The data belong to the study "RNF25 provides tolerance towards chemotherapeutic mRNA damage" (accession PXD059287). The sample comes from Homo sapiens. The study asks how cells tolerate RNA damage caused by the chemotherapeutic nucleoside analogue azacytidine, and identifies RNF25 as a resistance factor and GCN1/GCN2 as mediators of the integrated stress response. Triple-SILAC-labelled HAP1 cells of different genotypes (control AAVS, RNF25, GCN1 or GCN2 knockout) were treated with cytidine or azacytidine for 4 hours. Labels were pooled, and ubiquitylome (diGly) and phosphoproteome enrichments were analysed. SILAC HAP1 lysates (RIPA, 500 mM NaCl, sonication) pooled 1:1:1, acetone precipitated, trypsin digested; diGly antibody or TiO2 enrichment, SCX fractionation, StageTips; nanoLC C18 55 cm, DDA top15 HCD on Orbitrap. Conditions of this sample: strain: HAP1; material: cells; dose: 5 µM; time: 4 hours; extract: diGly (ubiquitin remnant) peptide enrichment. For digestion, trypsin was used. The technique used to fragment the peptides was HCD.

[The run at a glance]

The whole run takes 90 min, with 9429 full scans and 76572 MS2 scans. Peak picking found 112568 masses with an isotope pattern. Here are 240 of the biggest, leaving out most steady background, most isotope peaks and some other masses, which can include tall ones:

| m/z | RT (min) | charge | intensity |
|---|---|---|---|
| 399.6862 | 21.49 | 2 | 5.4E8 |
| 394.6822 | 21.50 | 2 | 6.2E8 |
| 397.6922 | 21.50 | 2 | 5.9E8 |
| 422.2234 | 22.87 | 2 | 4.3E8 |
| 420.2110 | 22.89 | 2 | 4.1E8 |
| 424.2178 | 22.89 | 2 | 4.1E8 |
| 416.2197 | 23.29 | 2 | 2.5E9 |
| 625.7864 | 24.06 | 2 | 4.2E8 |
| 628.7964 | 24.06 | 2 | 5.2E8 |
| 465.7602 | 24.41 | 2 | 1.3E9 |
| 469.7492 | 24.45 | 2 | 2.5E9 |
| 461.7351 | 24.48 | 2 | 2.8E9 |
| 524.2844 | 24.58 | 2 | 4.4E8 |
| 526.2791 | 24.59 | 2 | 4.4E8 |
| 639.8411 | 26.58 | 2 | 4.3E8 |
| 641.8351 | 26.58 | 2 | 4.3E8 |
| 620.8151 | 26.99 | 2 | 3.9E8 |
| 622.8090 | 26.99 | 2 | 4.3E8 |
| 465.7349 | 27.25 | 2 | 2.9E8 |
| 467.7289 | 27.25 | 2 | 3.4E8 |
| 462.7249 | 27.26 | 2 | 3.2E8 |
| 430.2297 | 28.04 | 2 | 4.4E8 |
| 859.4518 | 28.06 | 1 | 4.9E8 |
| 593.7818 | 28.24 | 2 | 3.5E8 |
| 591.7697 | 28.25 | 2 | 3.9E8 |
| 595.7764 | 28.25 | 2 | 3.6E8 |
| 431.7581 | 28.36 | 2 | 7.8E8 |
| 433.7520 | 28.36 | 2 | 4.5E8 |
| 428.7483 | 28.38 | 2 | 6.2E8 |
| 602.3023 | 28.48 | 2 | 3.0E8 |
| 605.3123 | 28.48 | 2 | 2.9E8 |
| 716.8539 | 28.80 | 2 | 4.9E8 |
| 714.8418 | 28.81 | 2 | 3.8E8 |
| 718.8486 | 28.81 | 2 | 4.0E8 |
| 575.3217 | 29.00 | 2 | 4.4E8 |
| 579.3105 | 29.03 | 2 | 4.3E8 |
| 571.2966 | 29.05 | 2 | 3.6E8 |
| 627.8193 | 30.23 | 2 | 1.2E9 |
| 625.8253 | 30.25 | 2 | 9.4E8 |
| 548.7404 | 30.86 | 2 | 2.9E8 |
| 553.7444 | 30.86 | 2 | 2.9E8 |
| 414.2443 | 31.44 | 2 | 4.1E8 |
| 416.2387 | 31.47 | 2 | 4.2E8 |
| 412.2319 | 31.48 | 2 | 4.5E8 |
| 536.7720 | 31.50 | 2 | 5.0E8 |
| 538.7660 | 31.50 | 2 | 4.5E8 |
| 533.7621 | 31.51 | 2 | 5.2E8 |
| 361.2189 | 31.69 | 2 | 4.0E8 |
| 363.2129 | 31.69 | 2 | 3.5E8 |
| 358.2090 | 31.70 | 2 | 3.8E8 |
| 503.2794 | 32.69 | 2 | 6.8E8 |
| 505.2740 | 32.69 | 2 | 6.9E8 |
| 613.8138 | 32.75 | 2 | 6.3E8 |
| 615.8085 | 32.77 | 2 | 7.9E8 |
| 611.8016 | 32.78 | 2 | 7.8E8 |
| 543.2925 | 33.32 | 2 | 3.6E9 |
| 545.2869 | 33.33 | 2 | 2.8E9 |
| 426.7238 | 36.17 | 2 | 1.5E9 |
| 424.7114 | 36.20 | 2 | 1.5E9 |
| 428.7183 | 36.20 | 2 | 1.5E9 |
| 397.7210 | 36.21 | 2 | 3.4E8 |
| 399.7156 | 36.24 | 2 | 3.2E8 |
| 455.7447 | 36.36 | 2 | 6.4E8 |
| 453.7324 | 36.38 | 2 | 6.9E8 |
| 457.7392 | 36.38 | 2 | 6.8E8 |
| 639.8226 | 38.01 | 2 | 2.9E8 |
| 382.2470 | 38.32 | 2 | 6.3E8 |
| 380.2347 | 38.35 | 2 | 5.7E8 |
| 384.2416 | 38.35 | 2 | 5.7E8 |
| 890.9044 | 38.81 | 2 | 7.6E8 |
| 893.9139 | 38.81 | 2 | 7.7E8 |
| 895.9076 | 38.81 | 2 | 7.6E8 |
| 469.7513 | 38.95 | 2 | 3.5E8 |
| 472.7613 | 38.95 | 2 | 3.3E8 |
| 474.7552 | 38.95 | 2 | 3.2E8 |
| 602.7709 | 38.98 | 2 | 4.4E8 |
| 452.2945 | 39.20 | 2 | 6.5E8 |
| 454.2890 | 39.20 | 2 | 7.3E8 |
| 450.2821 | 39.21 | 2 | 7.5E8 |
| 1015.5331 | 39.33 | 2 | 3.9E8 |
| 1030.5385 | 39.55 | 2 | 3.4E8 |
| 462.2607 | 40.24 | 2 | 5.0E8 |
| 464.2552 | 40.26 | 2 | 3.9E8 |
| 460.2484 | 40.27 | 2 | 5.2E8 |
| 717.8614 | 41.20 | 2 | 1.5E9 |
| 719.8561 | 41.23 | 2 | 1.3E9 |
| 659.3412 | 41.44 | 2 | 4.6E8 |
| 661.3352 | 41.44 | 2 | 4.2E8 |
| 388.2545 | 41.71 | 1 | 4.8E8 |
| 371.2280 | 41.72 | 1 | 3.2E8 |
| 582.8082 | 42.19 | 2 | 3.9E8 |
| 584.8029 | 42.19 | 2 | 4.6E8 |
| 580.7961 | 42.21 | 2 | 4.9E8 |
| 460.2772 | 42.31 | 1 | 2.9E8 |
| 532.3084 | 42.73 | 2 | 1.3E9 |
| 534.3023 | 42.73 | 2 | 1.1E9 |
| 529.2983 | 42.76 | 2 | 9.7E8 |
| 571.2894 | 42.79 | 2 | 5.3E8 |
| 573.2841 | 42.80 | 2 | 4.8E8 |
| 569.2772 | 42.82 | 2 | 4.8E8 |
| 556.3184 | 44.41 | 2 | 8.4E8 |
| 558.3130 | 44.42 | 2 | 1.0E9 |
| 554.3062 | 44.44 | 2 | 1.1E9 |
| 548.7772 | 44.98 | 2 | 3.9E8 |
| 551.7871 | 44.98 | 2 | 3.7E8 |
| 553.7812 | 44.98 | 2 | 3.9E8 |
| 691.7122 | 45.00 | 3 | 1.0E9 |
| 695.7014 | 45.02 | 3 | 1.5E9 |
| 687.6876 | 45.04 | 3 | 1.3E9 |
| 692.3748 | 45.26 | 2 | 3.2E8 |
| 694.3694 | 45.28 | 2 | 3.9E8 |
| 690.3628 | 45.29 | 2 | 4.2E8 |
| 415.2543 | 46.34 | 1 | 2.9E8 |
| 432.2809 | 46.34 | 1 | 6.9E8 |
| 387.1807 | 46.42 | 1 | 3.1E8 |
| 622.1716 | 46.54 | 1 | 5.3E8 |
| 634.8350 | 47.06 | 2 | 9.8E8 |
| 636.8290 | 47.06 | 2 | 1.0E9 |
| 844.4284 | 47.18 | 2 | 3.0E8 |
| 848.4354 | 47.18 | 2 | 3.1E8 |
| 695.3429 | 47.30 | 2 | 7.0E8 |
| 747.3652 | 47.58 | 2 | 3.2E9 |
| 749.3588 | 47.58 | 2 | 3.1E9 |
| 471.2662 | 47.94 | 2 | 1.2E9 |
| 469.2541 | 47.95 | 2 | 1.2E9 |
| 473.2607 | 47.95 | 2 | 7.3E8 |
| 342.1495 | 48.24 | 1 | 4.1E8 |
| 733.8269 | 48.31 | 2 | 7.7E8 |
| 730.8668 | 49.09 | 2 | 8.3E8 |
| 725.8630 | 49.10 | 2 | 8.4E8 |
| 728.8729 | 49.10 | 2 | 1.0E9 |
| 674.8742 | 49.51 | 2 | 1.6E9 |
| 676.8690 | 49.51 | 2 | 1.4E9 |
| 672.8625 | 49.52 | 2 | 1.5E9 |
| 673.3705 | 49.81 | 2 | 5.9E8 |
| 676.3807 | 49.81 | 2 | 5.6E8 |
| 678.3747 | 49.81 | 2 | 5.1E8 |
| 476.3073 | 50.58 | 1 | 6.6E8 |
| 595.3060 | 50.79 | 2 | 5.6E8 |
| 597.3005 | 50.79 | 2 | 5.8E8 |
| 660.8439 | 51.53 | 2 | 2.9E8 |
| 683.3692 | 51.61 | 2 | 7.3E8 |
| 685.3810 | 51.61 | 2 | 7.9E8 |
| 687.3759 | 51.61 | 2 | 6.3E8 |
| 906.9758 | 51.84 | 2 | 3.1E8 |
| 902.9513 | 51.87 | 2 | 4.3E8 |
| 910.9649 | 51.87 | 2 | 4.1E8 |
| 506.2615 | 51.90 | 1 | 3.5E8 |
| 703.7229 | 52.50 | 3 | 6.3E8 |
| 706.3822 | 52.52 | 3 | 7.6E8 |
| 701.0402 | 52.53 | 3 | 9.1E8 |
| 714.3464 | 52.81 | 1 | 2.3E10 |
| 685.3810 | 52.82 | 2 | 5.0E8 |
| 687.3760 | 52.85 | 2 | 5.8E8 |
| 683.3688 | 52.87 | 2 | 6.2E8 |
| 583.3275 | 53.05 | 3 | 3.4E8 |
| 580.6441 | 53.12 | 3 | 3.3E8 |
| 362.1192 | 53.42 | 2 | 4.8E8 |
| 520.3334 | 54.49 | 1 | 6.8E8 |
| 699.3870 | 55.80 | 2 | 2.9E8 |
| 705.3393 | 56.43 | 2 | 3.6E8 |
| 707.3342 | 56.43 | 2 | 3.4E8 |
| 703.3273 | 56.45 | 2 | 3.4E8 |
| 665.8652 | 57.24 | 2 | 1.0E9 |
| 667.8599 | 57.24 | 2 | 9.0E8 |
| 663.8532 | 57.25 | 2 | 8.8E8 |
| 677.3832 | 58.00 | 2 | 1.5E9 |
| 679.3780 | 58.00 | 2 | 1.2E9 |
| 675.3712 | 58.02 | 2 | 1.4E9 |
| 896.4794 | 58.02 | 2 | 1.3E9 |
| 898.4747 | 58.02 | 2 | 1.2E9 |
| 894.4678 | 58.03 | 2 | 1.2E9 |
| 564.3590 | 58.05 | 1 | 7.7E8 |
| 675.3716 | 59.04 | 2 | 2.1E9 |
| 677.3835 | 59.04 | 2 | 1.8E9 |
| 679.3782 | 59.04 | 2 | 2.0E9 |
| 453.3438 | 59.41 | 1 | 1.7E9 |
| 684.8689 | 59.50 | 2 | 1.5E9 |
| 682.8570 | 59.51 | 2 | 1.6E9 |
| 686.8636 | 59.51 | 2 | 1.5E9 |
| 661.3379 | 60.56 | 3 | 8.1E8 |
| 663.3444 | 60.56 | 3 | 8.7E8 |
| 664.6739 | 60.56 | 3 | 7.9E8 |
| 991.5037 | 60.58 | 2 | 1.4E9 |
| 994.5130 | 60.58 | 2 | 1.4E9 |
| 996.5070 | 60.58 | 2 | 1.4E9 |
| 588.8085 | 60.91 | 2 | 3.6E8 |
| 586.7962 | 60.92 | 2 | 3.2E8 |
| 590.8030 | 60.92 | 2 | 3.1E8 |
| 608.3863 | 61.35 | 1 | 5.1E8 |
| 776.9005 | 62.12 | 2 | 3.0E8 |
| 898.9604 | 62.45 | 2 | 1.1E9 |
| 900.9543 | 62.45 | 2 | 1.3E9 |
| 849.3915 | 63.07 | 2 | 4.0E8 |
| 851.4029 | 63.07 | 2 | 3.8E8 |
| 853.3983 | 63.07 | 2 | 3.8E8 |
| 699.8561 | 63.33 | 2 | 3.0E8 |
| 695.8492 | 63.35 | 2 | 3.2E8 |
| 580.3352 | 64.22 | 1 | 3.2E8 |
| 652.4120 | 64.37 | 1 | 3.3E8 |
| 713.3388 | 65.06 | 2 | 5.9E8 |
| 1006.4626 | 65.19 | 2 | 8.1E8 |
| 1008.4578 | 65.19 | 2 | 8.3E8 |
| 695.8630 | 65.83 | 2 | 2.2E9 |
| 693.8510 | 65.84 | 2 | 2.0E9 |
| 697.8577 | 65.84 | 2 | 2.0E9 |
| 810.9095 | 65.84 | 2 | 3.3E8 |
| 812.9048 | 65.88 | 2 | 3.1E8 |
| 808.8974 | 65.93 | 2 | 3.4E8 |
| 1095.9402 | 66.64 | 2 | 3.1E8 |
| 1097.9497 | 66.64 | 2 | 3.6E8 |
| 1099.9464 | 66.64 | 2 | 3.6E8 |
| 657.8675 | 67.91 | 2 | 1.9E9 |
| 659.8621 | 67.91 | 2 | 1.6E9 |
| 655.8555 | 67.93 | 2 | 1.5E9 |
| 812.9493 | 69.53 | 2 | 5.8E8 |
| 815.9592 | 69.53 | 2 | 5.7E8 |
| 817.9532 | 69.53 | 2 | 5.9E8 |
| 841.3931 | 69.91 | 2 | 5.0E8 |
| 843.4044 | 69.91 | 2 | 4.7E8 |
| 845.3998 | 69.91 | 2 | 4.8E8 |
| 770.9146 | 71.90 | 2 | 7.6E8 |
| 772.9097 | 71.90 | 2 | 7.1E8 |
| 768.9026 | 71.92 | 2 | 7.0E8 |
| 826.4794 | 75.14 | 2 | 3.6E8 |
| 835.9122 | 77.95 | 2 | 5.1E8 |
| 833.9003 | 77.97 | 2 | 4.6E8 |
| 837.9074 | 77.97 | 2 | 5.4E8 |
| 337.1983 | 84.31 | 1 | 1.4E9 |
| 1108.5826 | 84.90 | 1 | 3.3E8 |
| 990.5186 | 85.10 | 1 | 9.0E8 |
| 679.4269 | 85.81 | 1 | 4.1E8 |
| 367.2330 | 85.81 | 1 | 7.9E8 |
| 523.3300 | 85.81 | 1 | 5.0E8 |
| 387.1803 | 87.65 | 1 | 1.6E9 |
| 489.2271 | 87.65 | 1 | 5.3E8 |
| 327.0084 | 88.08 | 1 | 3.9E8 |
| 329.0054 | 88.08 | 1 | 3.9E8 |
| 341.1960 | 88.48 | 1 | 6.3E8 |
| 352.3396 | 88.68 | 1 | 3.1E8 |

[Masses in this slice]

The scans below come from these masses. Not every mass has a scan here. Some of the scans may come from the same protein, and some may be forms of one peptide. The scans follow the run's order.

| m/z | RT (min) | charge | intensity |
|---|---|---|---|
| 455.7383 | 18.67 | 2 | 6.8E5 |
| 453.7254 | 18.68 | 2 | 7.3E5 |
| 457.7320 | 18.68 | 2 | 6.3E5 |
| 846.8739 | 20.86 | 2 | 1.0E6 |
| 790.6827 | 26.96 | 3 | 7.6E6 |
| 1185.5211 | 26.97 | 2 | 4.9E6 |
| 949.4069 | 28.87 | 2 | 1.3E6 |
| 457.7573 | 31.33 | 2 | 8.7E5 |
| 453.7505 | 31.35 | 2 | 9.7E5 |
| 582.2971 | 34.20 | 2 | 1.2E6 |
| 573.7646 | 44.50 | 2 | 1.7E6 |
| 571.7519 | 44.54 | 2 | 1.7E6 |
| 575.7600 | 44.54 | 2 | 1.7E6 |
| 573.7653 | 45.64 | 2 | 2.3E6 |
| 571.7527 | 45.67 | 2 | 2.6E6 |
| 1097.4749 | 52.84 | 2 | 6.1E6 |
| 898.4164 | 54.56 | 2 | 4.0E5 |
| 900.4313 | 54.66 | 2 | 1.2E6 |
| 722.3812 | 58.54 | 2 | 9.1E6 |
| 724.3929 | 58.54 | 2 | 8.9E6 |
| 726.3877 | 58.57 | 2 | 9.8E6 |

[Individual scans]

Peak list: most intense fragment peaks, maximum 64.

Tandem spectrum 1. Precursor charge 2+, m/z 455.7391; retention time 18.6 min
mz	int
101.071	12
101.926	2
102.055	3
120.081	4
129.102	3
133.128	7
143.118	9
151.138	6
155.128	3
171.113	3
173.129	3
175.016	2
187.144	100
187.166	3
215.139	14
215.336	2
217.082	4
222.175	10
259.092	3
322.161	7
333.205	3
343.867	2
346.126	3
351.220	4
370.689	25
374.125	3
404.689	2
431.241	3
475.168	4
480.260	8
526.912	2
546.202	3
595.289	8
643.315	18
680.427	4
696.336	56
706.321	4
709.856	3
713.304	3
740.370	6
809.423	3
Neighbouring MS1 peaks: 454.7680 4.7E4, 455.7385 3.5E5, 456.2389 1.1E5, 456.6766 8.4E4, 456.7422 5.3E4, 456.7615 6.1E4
Peptide call: TLTDEEAK[Label:2H(4)]
Reliability: high, 99%
Alternatives: -
Explained peaks: 102.055 [Imm-E], 133.128 [y1-18], 151.138 [y1], 187.144 [a2], 215.139 [b2], 217.082 [internal-TD], 222.175 [y2], 259.092 [internal-EE], 333.205 [y3-18], 346.126 [internal-TDE], 351.220 [y3], 475.168 [internal-TDEE], 480.260 [y4], 595.289 [y5], 696.336 [y6], 809.423 [y7]

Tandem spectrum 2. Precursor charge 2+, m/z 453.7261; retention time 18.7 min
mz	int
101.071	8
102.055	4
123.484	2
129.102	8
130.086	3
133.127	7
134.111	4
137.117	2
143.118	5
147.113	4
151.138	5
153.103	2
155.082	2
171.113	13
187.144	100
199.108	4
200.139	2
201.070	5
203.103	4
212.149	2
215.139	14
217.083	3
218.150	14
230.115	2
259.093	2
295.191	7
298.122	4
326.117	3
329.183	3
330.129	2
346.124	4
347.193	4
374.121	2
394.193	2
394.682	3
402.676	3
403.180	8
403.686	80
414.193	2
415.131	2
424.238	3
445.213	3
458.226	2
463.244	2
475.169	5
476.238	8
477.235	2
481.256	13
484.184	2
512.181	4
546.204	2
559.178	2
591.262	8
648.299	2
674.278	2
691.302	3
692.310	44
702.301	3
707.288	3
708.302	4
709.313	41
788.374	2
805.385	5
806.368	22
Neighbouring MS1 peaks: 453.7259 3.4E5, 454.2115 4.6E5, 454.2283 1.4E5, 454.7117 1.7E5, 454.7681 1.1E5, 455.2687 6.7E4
Against scan 1, this peptide measures about 4.03 Da lighter. The peaks in common include that scan's b2. Moved by the same mass: that scan's y1 to 147.113, y2 to 218.150, y3 to 347.193, y4 to 476.238, y5 to 591.262.
Peptide call: TLTDEEAK
Reliability: high, 99%
Alternatives: -
Explained peaks: 102.055 [Imm-E], 129.102 [y1-18], 130.086 [y1-17], 147.113 [y1], 187.144 [a2], 200.139 [y2-18], 215.139 [b2], 217.083 [internal-TD], 218.150 [y2], 259.093 [internal-EE], 329.183 [y3-18], 330.129 [internal-EEA], 346.124 [internal-TDE], 347.193 [y3], 374.121 [internal-DEE], 394.193 [y7-18(2+)], 445.213 [precursor-17(2+)], 458.226 [y4-18], 475.169 [internal-TDEE], 476.238 [y4], 591.262 [y5], 692.310 [y6], 788.374 [y7-17]

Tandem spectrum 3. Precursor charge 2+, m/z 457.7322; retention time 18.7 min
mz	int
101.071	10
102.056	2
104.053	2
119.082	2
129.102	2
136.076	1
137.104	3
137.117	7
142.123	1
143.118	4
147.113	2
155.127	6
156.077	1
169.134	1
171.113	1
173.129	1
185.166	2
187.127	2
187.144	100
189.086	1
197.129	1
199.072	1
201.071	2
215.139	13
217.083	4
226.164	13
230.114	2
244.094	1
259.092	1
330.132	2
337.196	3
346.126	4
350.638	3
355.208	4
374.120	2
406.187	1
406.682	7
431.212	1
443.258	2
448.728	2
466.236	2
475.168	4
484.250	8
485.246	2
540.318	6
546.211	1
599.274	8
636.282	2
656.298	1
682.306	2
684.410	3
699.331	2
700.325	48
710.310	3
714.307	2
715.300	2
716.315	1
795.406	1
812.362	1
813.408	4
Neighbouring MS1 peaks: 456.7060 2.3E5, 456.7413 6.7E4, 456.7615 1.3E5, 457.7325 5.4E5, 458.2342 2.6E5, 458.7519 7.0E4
Relative to scan 2, this peptide measures about 8.01 Da heavier. The peaks in common include scan 2's b2. Shifted by that mass: scan 2's y1 to 155.127, y2 to 226.164, y3 to 355.208, y4 to 484.250, y5 to 599.274.
Peptide call: TLTDEEAK[Label:13C(6)15N(2)]
Reliability: high, 99%
Alternatives: -
Explained peaks: 102.056 [Imm-E], 137.117 [y1-18], 155.127 [y1], 187.144 [a2], 189.086 [internal-TD-28], 197.129 [b2-18], 199.072 [internal-TD-18], 215.139 [b2], 217.083 [internal-TD], 226.164 [y2], 259.092 [internal-EE], 330.132 [internal-EEA], 337.196 [y3-18], 346.126 [internal-TDE], 355.208 [y3], 374.120 [internal-DEE], 431.212 [b4], 448.728 [precursor-18(2+)], 466.236 [y4-18], 475.168 [internal-TDEE], 484.250 [y4], 599.274 [y5], 682.306 [y6-18], 700.325 [y6], 795.406 [y7-18], 813.408 [y7]

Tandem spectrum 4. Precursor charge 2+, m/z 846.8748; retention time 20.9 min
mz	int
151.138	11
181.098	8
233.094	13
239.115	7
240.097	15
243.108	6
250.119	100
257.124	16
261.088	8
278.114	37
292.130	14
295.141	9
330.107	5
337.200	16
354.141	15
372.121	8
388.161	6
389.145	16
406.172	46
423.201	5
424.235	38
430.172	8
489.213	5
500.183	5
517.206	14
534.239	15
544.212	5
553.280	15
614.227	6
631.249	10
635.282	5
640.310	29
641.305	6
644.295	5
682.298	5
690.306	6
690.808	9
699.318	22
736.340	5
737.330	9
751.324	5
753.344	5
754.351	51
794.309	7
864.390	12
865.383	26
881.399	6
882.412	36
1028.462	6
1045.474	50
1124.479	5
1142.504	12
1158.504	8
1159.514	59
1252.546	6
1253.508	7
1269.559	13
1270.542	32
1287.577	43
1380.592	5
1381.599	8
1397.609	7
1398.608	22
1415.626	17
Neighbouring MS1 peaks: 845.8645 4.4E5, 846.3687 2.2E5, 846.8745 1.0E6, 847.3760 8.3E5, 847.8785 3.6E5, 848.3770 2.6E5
Peptide call: NYQQNYQNSESGEK[Label:2H(4)]
Reliability: high, 99%
Alternatives: -
Explained peaks: 151.138 [y1], 243.108 [internal-QN], 250.119 [a2], 257.124 [internal-QQ], 261.088 [b2-17], 278.114 [b2], 292.130 [internal-YQ], 337.200 [y3], 388.161 [b3-18], 389.145 [b3-17], 406.172 [b3], 424.235 [y4], 517.206 [b4-17], 534.239 [b4], 553.280 [y5], 631.249 [b5-17], 635.282 [y11-18(2+)], 640.310 [y6], 644.295 [y11(2+)], 699.318 [y12-18(2+)], 736.340 [y7-18], 737.330 [y7-17], 754.351 [y7], 794.309 [b6-17], 864.390 [y8-18], 865.383 [y8-17], 882.412 [y8], 1028.462 [y9-17], 1045.474 [y9], 1142.504 [y10-17], 1159.514 [y10], 1269.559 [y11-18], 1270.542 [y11-17], 1287.577 [y11], 1397.609 [y12-18], 1398.608 [y12-17], 1415.626 [y12]

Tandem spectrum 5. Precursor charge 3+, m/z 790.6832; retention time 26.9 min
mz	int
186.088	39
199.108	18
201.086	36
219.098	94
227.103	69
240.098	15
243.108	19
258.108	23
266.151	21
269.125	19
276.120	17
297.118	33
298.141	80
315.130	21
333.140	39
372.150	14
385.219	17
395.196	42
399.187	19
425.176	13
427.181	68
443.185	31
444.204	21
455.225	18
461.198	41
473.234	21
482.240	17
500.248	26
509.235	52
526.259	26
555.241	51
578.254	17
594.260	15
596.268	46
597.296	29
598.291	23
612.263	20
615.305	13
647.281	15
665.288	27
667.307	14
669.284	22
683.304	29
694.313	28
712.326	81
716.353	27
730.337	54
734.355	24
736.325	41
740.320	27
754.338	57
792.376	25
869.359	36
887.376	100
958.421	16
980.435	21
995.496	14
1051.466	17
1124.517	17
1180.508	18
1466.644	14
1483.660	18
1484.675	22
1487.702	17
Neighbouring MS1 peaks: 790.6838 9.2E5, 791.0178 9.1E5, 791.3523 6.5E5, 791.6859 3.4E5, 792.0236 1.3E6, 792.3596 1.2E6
Peptide call: ETK[GG]AADPPAENSSAPEAEQGGAE
Reliability: high, 99%
Alternatives: -
Explained peaks: 186.088 [internal-GGA], 201.086 [y2-18], 219.098 [y2], 243.108 [internal-QGG], 258.108 [y3-18], 266.151 [internal-PPA], 276.120 [y3], 298.141 [internal-PAE], 315.130 [y4-18], 333.140 [y4], 372.150 [internal-EQGG], 385.219 [internal-K[GG]AA], 427.181 [internal-PEAE], 443.185 [y5-18], 455.225 [b3-18], 461.198 [y5], 473.234 [b3], 500.248 [internal-K[GG]AAD], 509.235 [internal-PPAEN], 526.259 [b4-18], 555.241 [internal-PEAEQ], 596.268 [internal-PPAENS], 597.296 [b5-18], 598.291 [b5-17], 612.263 [internal-PEAEQG], 615.305 [b5], 712.326 [b6-18], 730.337 [b6], 869.359 [y9-18], 887.376 [y9], 958.421 [y10], 995.496 [b9], 1124.517 [b10], 1466.644 [b14-17], 1483.660 [b14], 1484.675 [b14 M+1]

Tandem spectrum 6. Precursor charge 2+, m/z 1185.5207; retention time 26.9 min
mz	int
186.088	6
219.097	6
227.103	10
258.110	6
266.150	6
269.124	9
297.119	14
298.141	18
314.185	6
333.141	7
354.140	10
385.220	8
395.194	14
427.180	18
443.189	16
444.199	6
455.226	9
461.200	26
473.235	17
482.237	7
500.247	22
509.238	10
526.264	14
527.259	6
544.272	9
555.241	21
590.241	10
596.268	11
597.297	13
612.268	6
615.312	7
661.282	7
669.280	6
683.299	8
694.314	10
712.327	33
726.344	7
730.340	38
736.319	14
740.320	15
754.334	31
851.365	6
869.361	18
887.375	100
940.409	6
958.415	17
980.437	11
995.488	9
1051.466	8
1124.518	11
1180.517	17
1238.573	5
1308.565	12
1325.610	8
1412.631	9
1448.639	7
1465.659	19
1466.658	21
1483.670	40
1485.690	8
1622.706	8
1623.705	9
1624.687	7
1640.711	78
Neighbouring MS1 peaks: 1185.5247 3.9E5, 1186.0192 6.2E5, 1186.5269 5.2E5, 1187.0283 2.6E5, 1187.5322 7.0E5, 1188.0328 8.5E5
The same neutral mass as scan 5, at another charge and at about the same time. Recurring here: that scan's b9, b10, b14, y2, y4, y5, y9 and y10.
Peptide call: ETK[GG]AADPPAENSSAPEAEQGGAE
Reliability: high, 99%
Alternatives: -
Explained peaks: 186.088 [internal-QG], 219.097 [y2], 227.103 [internal-PE], 258.110 [y3-18], 266.150 [internal-PPA], 298.141 [internal-PAE], 314.185 [internal-K[GG]A], 333.141 [y4], 385.220 [internal-K[GG]AA], 395.194 [internal-PPAE], 443.189 [y5-18], 455.226 [b3-18], 461.200 [y5], 473.235 [b3], 500.247 [internal-K[GG]AAD], 509.238 [internal-PPAEN], 526.264 [b4-18], 544.272 [b4], 555.241 [internal-PEAEQ], 590.241 [y6], 596.268 [internal-PPAENS], 597.297 [b5-18], 612.268 [internal-PEAEQG], 615.312 [b5], 661.282 [y7], 712.327 [b6-18], 730.340 [b6], 869.361 [y9-18], 887.375 [y9], 940.409 [y10-18], 958.415 [y10], 995.488 [b9], 1124.518 [b10], 1238.573 [b11], 1308.565 [b12-17], 1325.610 [b12], 1412.631 [b13], 1465.659 [b14-18], 1466.658 [b14-17], 1483.670 [b14], 1622.706 [y17-18], 1623.705 [y17-17], 1640.711 [y17]

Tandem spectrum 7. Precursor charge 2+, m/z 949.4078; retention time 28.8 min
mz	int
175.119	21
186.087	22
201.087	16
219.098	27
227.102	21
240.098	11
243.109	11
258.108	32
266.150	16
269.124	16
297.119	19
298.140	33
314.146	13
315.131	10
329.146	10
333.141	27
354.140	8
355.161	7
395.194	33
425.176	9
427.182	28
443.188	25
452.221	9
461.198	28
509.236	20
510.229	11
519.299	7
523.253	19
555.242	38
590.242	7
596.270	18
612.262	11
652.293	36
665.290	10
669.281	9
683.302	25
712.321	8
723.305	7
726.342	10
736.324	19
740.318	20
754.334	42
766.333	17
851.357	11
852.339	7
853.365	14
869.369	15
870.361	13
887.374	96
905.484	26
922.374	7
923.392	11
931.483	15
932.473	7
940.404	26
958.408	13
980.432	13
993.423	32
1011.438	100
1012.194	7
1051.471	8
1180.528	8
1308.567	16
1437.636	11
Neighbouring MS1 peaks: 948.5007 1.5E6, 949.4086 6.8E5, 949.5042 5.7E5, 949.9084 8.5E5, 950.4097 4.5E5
Relative to scan 6, the neutral mass is about 472.23 Da lighter. Shared peaks include that scan's y2, y4, y5, y6, y9 and y10. Shifted by that mass: that scan's b6 to 258.108 (b3 here), b9 to 523.253 (b6 here), b10 to 652.293 (b7 here), b11 to 766.333 (b8 here), b12 to 853.365 (b9 here).
Peptide call: AADPPAENSSAPEAEQGGAE
Reliability: high, 99%
Alternatives: -
Explained peaks: 186.087 [internal-QG], 201.087 [y2-18], 219.098 [y2], 227.102 [internal-PE], 240.098 [b3-18], 243.109 [internal-QGG], 258.108 [b3], 266.150 [internal-PPA], 298.140 [internal-PAE], 314.146 [internal-QGGA], 315.131 [y4-18], 329.146 [internal-AEQ], 333.141 [y4], 355.161 [b4], 395.194 [internal-PPAE], 427.182 [internal-PEAE], 443.188 [y5-18], 461.198 [y5], 509.236 [internal-PPAEN], 523.253 [b6], 555.242 [internal-PEAEQ], 590.242 [y6], 596.270 [internal-PPAENS], 612.262 [internal-PEAEQG], 652.293 [b7], 766.333 [b8], 853.365 [b9], 869.369 [y9-18], 887.374 [y9], 940.404 [b10], 958.408 [y10], 993.423 [b11-18], 1011.438 [b11], 1308.567 [b14]

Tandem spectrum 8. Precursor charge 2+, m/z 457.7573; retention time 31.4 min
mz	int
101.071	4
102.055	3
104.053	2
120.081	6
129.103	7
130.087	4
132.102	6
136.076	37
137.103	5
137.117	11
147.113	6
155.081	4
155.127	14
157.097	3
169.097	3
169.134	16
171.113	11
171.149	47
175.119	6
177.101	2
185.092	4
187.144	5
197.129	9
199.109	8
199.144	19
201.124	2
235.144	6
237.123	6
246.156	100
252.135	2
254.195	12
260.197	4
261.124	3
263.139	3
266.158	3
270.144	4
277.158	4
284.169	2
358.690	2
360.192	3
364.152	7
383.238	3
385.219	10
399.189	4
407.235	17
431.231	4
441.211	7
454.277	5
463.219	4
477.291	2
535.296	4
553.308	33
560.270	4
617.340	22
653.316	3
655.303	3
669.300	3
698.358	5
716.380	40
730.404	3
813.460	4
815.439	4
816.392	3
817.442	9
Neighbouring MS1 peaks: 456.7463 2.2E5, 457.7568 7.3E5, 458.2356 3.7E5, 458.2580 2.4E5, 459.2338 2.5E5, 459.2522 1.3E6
Peptide call: TPVYAEVK[Label:13C(6)15N(2)]
Reliability: high, 99%
Alternatives: -
Explained peaks: 102.055 [Imm-E], 136.076 [Imm-Y], 137.117 [y1-18], 155.127 [y1], 171.113 [a2], 199.109 [b2], 254.195 [y2], 360.192 [internal-PVY], 364.152 [internal-YAE], 383.238 [y3], 407.235 [y7(2+)], 431.231 [internal-PVYA], 454.277 [y4], 463.219 [internal-VYAE], 560.270 [internal-PVYAE], 617.340 [y5], 813.460 [y7]

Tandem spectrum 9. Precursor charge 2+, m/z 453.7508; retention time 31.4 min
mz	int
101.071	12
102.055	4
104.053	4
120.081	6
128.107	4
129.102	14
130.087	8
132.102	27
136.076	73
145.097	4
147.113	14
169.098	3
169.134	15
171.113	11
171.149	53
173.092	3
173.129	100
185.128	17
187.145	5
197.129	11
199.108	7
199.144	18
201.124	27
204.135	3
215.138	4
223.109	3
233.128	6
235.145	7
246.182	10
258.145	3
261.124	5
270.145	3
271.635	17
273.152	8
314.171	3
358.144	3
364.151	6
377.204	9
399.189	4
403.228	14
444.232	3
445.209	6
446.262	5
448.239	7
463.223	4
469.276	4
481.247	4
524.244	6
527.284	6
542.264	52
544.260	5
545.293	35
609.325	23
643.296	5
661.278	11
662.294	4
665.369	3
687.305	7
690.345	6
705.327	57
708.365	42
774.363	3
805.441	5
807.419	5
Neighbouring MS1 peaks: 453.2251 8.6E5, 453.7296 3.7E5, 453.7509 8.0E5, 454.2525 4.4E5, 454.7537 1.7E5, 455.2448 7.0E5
Relative to scan 8, this peptide measures about 8.01 Da lighter. Recurring here: that scan's b2. Moved by the same mass: scan 8's y1 to 147.113, y2 to 246.182, y4 to 446.262, y5 to 609.325, y7 to 805.441.
Peptide call: TPVYAEVK
Reliability: high, 98%
Alternatives: -
Explained peaks: 102.055 [Imm-E], 129.102 [y1-18], 130.087 [y1-17], 136.076 [Imm-Y], 147.113 [y1], 171.113 [a2], 199.108 [b2], 246.182 [y2], 364.151 [internal-YAE], 403.228 [y7(2+)], 446.262 [y4], 463.223 [internal-VYAE], 609.325 [y5], 805.441 [y7]

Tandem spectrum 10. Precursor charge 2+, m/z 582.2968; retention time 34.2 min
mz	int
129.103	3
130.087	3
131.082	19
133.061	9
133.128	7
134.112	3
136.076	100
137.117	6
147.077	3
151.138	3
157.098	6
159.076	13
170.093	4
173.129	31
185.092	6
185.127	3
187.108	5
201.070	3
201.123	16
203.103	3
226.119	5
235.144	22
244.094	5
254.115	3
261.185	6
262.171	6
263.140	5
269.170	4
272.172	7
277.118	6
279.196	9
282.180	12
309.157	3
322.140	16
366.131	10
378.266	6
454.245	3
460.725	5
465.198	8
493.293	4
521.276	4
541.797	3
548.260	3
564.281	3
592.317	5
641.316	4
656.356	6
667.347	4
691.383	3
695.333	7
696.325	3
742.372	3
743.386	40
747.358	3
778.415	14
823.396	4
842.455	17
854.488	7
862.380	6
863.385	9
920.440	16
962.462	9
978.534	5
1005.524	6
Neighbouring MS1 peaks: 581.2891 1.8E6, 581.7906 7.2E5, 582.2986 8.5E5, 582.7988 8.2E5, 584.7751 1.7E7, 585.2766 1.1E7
Peptide call: SAYVSYDVQK[Label:2H(4)]
Reliability: high, 99%
Alternatives: -
Explained peaks: 131.082 [a2], 133.128 [y1-18], 134.112 [y1-17], 136.076 [Imm-Y], 151.138 [y1], 159.076 [b2], 187.108 [internal-VS], 235.144 [internal-YV-28], 261.185 [y2-18], 262.171 [y2-17], 263.140 [internal-YV], 279.196 [y2], 322.140 [b3], 366.131 [internal-SYD], 378.266 [y3], 465.198 [internal-VSYD], 493.293 [y4], 656.356 [y5], 743.386 [y6], 842.455 [y7], 1005.524 [y8]

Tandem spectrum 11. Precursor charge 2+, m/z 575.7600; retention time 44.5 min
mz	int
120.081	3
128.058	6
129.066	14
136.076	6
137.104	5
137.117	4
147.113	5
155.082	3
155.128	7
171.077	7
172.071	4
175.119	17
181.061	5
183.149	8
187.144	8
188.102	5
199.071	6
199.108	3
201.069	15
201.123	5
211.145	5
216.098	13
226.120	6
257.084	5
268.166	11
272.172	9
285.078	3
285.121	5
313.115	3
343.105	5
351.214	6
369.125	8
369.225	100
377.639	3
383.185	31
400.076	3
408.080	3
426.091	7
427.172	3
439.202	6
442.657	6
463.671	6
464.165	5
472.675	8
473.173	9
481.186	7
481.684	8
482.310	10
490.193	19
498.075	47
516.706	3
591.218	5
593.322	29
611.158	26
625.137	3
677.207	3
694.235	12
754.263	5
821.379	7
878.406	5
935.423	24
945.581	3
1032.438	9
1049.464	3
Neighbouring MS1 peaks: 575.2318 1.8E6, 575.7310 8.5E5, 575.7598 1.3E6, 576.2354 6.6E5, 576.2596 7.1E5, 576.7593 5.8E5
Peptide call: TNGGC[+125.0477]PIC[+125.0477]K[+8.0142]
Reliability: fairly high, 90%
Alternatives: -
Explained peaks: 137.117 [y1-18], 155.128 [y1], 188.102 [a2], 199.071 [b2-17], 216.098 [b2], 313.115 [b4-17], 383.185 [y2], 439.202 [internal-C[+125.0477]PI], 593.322 [y4], 821.379 [y5], 878.406 [y6], 935.423 [y7], 1032.438 [y8-17], 1049.464 [y8]

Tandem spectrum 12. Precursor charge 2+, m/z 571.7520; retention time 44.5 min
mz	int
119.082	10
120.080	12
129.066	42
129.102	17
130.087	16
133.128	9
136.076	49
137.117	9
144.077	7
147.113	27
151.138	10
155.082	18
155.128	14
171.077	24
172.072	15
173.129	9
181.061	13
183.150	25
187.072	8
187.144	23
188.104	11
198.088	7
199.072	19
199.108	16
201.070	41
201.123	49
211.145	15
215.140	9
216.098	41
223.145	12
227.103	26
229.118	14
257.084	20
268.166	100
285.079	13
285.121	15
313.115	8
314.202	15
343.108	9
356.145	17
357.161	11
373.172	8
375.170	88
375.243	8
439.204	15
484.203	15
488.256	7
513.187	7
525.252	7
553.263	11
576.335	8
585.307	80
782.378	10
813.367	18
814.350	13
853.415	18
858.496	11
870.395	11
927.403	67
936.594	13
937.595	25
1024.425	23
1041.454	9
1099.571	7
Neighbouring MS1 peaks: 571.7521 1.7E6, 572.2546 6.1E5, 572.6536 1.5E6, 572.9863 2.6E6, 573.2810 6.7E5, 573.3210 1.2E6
Against scan 11, this peptide measures about 8.02 Da lighter. Shared peaks include that scan's b2. Moved by the same mass: that scan's y1 to 147.113, y2 to 375.170, y4 to 585.307, y5 to 813.367, y6 to 870.395.
Peptide call: TNGGC[+125.0477]PIC[+125.0477]K
Reliability: fairly high, 90%
Alternatives: -
Explained peaks: 129.102 [y1-18], 130.087 [y1-17], 147.113 [y1], 188.104 [a2], 198.088 [b2-18], 199.072 [b2-17], 216.098 [b2], 313.115 [b4-17], 343.108 [internal-GGC[+125.0477]], 357.161 [y2-18], 375.170 [y2], 439.204 [internal-C[+125.0477]PI], 488.256 [y3], 585.307 [y4], 813.367 [y5], 870.395 [y6], 927.403 [y7], 1024.425 [y8-17], 1041.454 [y8]

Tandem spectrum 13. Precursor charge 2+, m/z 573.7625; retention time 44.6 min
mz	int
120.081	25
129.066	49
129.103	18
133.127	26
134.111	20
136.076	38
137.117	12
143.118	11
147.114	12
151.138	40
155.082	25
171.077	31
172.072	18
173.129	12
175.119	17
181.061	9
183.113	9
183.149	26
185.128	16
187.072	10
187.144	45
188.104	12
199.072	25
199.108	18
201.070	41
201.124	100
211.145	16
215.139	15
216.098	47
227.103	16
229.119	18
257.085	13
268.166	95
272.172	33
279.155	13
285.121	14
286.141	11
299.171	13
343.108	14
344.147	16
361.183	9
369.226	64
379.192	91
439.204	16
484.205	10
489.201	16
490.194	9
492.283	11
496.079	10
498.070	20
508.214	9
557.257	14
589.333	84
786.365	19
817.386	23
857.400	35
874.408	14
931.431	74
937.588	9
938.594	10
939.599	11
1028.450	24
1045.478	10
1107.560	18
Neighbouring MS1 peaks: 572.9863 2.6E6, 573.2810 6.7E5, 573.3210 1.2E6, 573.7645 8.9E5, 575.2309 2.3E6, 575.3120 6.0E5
Compared with scan 12, the neutral mass is about 4.02 Da heavier. Shared peaks include that scan's b2. Moved by the same mass: scan 12's y1 to 151.138, y2 to 379.192, y3 to 492.283, y4 to 589.333, y5 to 817.386.
Peptide call: TNGGC[+125.0477]PIC[+125.0477]K[+4.0251]
Reliability: fairly high, 90%
Alternatives: -
Explained peaks: 133.127 [y1-18], 134.111 [y1-17], 151.138 [y1], 188.104 [a2], 199.072 [b2-17], 216.098 [b2], 343.108 [internal-GGC[+125.0477]], 361.183 [y2-18], 379.192 [y2], 439.204 [internal-C[+125.0477]PI], 492.283 [y3], 589.333 [y4], 817.386 [y5], 874.408 [y6], 931.431 [y7], 1028.450 [y8-17], 1045.478 [y8]

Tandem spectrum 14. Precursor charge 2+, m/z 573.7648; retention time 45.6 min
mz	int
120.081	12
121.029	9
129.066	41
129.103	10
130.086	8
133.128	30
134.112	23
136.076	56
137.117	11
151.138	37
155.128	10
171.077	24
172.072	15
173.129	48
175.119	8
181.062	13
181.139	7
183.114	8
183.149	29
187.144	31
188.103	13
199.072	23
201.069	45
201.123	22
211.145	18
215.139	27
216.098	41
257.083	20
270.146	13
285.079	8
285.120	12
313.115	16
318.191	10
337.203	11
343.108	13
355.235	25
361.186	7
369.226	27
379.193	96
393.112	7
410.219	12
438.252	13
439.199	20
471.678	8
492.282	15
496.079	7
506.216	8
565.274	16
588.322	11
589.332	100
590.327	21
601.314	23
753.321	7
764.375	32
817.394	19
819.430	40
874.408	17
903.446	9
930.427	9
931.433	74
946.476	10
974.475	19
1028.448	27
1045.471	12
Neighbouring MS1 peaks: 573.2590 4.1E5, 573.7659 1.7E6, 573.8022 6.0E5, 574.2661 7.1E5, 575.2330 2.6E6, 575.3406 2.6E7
Same precursor as scan 13. The peaks in common include that scan's y1, y2, y3, y4, y5, y6, y7 and y8.
Peptide call: TNGGC[+125.0477]PIC[+125.0477]K[+4.0251]
Reliability: fairly high, 90%
Alternatives: -
Explained peaks: 133.128 [y1-18], 134.112 [y1-17], 151.138 [y1], 188.103 [a2], 199.072 [b2-17], 216.098 [b2], 313.115 [b4-17], 343.108 [internal-GGC[+125.0477]], 361.186 [y2-18], 379.193 [y2], 439.199 [internal-C[+125.0477]PI], 492.282 [y3], 589.332 [y4], 817.394 [y5], 874.408 [y6], 931.433 [y7], 1028.448 [y8-17], 1045.471 [y8]

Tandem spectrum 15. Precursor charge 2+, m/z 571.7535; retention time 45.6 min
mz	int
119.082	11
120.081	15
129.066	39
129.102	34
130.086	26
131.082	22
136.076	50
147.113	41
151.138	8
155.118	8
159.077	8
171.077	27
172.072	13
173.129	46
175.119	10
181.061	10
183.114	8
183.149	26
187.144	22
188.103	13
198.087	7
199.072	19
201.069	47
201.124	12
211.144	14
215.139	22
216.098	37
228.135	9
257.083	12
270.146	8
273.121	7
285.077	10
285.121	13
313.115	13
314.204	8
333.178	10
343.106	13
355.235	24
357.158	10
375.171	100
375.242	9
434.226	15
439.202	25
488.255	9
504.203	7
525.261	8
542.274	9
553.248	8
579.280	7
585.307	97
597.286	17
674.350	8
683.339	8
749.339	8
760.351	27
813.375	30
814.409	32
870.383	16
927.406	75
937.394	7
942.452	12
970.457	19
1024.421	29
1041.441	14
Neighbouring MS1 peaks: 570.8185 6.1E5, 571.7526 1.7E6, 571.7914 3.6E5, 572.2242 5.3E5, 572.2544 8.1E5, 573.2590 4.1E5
Same precursor as scan 12. The peaks in common include that scan's y1, y2, y3, y4, y5, y6, y7 and y8.
Peptide call: TNGGC[+125.0477]PIC[+125.0477]K
Reliability: fairly high, 90%
Alternatives: -
Explained peaks: 129.102 [y1-18], 130.086 [y1-17], 147.113 [y1], 172.072 [internal-NG], 183.149 [internal-PI-28], 188.103 [a2], 198.087 [b2-18], 199.072 [b2-17], 211.144 [internal-PI], 216.098 [b2], 273.121 [b3], 313.115 [b4-17], 343.106 [internal-GGC[+125.0477]], 357.158 [y2-18], 375.171 [y2], 439.202 [internal-C[+125.0477]PI], 488.255 [y3], 585.307 [y4], 813.375 [y5], 870.383 [y6], 927.406 [y7], 1024.421 [y8-17], 1041.441 [y8]

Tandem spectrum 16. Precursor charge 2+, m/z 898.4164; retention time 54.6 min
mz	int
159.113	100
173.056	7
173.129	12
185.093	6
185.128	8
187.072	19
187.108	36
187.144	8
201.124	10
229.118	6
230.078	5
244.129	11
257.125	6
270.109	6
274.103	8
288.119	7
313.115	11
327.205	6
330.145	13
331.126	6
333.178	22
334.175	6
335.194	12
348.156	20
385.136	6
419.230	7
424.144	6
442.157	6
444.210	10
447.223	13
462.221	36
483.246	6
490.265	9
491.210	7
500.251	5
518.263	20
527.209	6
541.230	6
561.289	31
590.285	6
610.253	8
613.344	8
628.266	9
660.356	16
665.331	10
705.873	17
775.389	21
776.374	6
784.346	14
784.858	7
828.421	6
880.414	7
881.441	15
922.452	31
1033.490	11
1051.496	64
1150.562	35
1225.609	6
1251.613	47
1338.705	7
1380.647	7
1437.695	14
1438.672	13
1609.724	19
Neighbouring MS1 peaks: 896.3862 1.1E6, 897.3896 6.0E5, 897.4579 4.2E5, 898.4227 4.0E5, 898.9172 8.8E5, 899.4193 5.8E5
Peptide call: SVGDGETVEFDVVEGEK
Reliability: high, 99%
Alternatives: -
Explained peaks: 159.113 [a2], 173.056 [internal-GD], 173.129 [internal-TV-28], 187.072 [internal-GE], 187.108 [b2], 201.124 [internal-TV], 229.118 [internal-VE], 230.078 [internal-GDG], 244.129 [b3], 270.109 [internal-GET-18], 288.119 [internal-GET], 333.178 [y3], 444.210 [y4-18], 462.221 [y4], 527.209 [b6-18], 561.289 [y5], 660.356 [y6], 775.389 [y7], 922.452 [y8], 1033.490 [y9-18], 1051.496 [y9], 1150.562 [y10], 1251.613 [y11], 1380.647 [y12], 1609.724 [y15]

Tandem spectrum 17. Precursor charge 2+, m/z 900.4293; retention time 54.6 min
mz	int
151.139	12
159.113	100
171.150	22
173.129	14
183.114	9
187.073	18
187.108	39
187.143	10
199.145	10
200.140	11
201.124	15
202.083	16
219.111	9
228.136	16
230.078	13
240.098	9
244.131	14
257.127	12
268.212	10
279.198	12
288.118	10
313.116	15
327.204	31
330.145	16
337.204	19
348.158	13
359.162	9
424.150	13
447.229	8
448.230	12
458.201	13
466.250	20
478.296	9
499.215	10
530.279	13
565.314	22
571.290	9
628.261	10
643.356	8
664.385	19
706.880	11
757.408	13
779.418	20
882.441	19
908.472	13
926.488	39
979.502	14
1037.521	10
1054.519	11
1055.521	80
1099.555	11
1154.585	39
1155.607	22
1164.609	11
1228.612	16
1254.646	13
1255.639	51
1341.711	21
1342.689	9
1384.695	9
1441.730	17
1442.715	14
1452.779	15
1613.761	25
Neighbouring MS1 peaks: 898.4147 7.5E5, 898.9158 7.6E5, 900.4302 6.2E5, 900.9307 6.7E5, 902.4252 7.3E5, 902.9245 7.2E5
Against scan 16, the neutral mass is about 4.03 Da heavier. The peaks in common include scan 16's b2 and b3. Shifted by that mass: that scan's y3 to 337.204, y4 to 466.250, y5 to 565.314, y6 to 664.385, y7 to 779.418.
Peptide call: SVGDGETVEFDVVEGEK[Label:2H(4)]
Reliability: high, 99%
Alternatives: -
Explained peaks: 151.139 [y1], 159.113 [a2], 171.150 [internal-VV-28], 173.129 [internal-TV-28], 183.114 [internal-TV-18], 187.073 [internal-GE], 187.108 [b2], 199.145 [internal-VV], 201.124 [internal-TV], 230.078 [internal-GDG], 244.131 [b3], 337.204 [y3], 359.162 [b4], 448.230 [y4-18], 466.250 [y4], 565.314 [y5], 628.261 [b7-18], 664.385 [y6], 779.418 [y7], 908.472 [y8-18], 926.488 [y8], 1037.521 [y9-18], 1055.521 [y9], 1154.585 [y10], 1255.639 [y11], 1384.695 [y12], 1441.730 [y13], 1613.761 [y15]

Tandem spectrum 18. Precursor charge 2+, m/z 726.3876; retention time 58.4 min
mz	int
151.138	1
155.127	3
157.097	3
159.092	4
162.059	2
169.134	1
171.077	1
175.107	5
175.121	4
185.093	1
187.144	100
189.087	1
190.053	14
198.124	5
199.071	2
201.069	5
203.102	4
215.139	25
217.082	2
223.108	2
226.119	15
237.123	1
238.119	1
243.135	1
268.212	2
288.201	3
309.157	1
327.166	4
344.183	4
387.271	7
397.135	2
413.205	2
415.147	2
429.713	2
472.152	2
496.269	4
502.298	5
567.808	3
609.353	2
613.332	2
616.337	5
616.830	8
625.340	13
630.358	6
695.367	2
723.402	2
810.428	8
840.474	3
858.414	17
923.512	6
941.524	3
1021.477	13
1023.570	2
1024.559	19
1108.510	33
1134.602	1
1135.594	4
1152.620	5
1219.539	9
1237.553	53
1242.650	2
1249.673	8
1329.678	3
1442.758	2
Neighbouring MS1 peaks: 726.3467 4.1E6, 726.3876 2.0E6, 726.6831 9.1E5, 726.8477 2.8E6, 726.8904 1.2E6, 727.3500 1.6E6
Peptide call: TTPQTLSNLC[+125.0477]LK[+8.0142]
Reliability: fairly high, 90%
Alternatives: -
Explained peaks: 155.127 [y1], 175.107 [a2], 185.093 [b2-18], 203.102 [b2], 268.212 [y2], 309.157 [internal-TPQ-18], 327.166 [internal-TPQ], 496.269 [y3], 567.808 [y9-18(2+)], 609.353 [y4], 616.337 [y10-18(2+)], 616.830 [y10-17(2+)], 625.340 [y10(2+)], 723.402 [y5], 810.428 [y6], 923.512 [y7], 1024.559 [y8], 1134.602 [y9-18], 1135.594 [y9-17], 1152.620 [y9], 1249.673 [y10]

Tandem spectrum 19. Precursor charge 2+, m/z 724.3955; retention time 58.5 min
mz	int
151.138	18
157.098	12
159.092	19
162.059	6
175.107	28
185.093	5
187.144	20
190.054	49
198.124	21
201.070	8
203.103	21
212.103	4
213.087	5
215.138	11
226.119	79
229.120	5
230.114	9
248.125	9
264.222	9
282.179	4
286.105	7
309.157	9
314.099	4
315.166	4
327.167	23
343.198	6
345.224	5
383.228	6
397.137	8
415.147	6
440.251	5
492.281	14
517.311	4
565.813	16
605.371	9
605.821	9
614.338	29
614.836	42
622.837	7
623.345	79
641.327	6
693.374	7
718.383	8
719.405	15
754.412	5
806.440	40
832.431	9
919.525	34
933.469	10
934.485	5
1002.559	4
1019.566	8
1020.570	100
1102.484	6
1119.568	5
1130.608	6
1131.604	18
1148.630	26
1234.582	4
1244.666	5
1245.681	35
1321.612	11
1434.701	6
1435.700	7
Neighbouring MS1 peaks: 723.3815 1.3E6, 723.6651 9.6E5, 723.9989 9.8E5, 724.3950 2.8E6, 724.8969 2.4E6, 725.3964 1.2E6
Compared with scan 18, this peptide measures about 3.98 Da lighter. Shared peaks include scan 18's b2. Moved by the same mass: scan 18's y1 to 151.138, y2 to 264.222, y3 to 492.281, y5 to 719.405, y6 to 806.440.
Peptide call: TTPQTLSNLC[+125.0477]LK[+4.0251]
Reliability: fairly high, 90%
Alternatives: -
Explained peaks: 151.138 [y1], 175.107 [a2], 185.093 [b2-18], 187.144 [internal-TL-28], 198.124 [internal-PQ-28], 203.103 [b2], 212.103 [internal-QT-18], 215.138 [internal-TL], 226.119 [internal-PQ], 230.114 [internal-QT], 264.222 [y2], 309.157 [internal-TPQ-18], 315.166 [internal-LSN], 327.167 [internal-TPQ], 343.198 [internal-QTL], 440.251 [internal-PQTL], 492.281 [y3], 565.813 [y9-18(2+)], 614.338 [y10-18(2+)], 614.836 [y10-17(2+)], 623.345 [y10(2+)], 641.327 [internal-PQTLSN], 719.405 [y5], 806.440 [y6], 919.525 [y7], 1002.559 [y8-18], 1020.570 [y8], 1131.604 [y9-17], 1148.630 [y9], 1245.681 [y10]

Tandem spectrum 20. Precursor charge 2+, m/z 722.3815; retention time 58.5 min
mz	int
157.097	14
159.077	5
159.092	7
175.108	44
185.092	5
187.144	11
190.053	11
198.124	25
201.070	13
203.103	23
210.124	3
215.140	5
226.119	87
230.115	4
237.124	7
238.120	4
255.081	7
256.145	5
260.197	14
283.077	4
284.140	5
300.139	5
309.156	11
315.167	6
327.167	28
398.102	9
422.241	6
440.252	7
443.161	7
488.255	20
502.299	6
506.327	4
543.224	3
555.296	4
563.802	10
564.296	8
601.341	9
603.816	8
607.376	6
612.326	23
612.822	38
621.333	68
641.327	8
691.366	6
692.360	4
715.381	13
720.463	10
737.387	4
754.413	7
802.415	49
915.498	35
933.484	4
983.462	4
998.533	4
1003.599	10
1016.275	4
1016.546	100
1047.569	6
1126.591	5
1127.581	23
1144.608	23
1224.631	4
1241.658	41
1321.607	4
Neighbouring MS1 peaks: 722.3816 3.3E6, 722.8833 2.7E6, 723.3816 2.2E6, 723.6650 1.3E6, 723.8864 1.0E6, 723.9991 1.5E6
Compared with scan 19, this peptide measures about 4.03 Da lighter. Recurring here: that scan's b2. Moved by the same mass: that scan's y2 to 260.197, y3 to 488.255, y5 to 715.381, y6 to 802.415, y7 to 915.498.
Peptide call: TTPQTLSNLC[+125.0477]LK
Reliability: fairly high, 90%
Alternatives: -
Explained peaks: 175.108 [a2], 185.092 [b2-18], 187.144 [internal-TL-28], 198.124 [internal-PQ-28], 203.103 [b2], 215.140 [internal-TL], 226.119 [internal-PQ], 230.115 [internal-QT], 260.197 [y2], 309.156 [internal-TPQ-18], 315.167 [internal-LSN], 327.167 [internal-TPQ], 440.252 [internal-PQTL], 488.255 [y3], 543.224 [internal-SNLC[+125.0477]], 563.802 [y9-18(2+)], 564.296 [y9-17(2+)], 601.341 [y4], 612.326 [y10-18(2+)], 612.822 [y10-17(2+)], 621.333 [y10(2+)], 641.327 [internal-PQTLSN], 715.381 [y5], 802.415 [y6], 915.498 [y7], 998.533 [y8-18], 1016.546 [y8], 1126.591 [y9-18], 1127.581 [y9-17], 1144.608 [y9], 1224.631 [y10-17], 1241.658 [y10]

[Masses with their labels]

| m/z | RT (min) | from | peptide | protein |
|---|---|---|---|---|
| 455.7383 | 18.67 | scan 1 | TLTDEEAK[Label:2H(4)] | FRYL |
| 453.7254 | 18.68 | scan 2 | TLTDEEAK | FRYL |
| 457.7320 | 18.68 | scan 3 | TLTDEEAK[Label:13C(6)15N(2)] | FRYL |
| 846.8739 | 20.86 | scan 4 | NYQQNYQNSESGEK[Label:2H(4)] | YBX1 |
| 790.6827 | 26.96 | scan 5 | ETK[GG]AADPPAENSSAPEAEQGGAE | YBX1 |
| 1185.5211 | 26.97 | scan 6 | ETK[GG]AADPPAENSSAPEAEQGGAE | YBX1 |
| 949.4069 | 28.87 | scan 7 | AADPPAENSSAPEAEQGGAE | YBX1 |
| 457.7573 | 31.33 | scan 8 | TPVYAEVK[Label:13C(6)15N(2)] | AGO2 (or a close relative) |
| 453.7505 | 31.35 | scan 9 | TPVYAEVK | AGO2 (or a close relative) |
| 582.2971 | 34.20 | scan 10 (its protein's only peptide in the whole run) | SAYVSYDVQK[Label:2H(4)] | TMEM106B (rests on one peptide) |
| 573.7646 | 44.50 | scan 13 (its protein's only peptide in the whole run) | TNGGC[+125.0477]PIC[+125.0477]K[+4.0251] | EP300 (rests on one peptide) |
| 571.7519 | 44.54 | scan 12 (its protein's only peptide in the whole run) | TNGGC[+125.0477]PIC[+125.0477]K | EP300 (rests on one peptide) |
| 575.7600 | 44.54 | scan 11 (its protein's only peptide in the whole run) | TNGGC[+125.0477]PIC[+125.0477]K[+8.0142] | EP300 (rests on one peptide) |
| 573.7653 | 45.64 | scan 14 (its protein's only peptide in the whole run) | TNGGC[+125.0477]PIC[+125.0477]K[+4.0251] | EP300 (rests on one peptide) |
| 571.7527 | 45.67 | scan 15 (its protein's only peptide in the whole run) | TNGGC[+125.0477]PIC[+125.0477]K | EP300 (rests on one peptide) |
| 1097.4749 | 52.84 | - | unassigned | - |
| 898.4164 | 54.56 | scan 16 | SVGDGETVEFDVVEGEK | YBX1 (or a close relative) |
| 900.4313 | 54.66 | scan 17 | SVGDGETVEFDVVEGEK[Label:2H(4)] | YBX1 (or a close relative) |
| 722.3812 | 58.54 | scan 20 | TTPQTLSNLC[+125.0477]LK | AGO2 |
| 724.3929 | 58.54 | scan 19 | TTPQTLSNLC[+125.0477]LK[+4.0251] | AGO2 |
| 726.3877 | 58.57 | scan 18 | TTPQTLSNLC[+125.0477]LK[+8.0142] | AGO2 |

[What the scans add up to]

- Scans 4, 5, 6, 7, 16 and 17: 4 peptides of Y-box-binding protein 1 (YBX1, P67809). These scans cover residues 102-118, 157-170 and 302-324 of its 324 residues. 1 of the peptides could also come from a close relative.
- Scans 8, 9, 18, 19 and 20: 2 peptides of Protein argonaute-2 (AGO2, Q9UKV8). These scans cover residues 526-533 and 555-566 of its 859 residues. 1 of the peptides could also come from a close relative.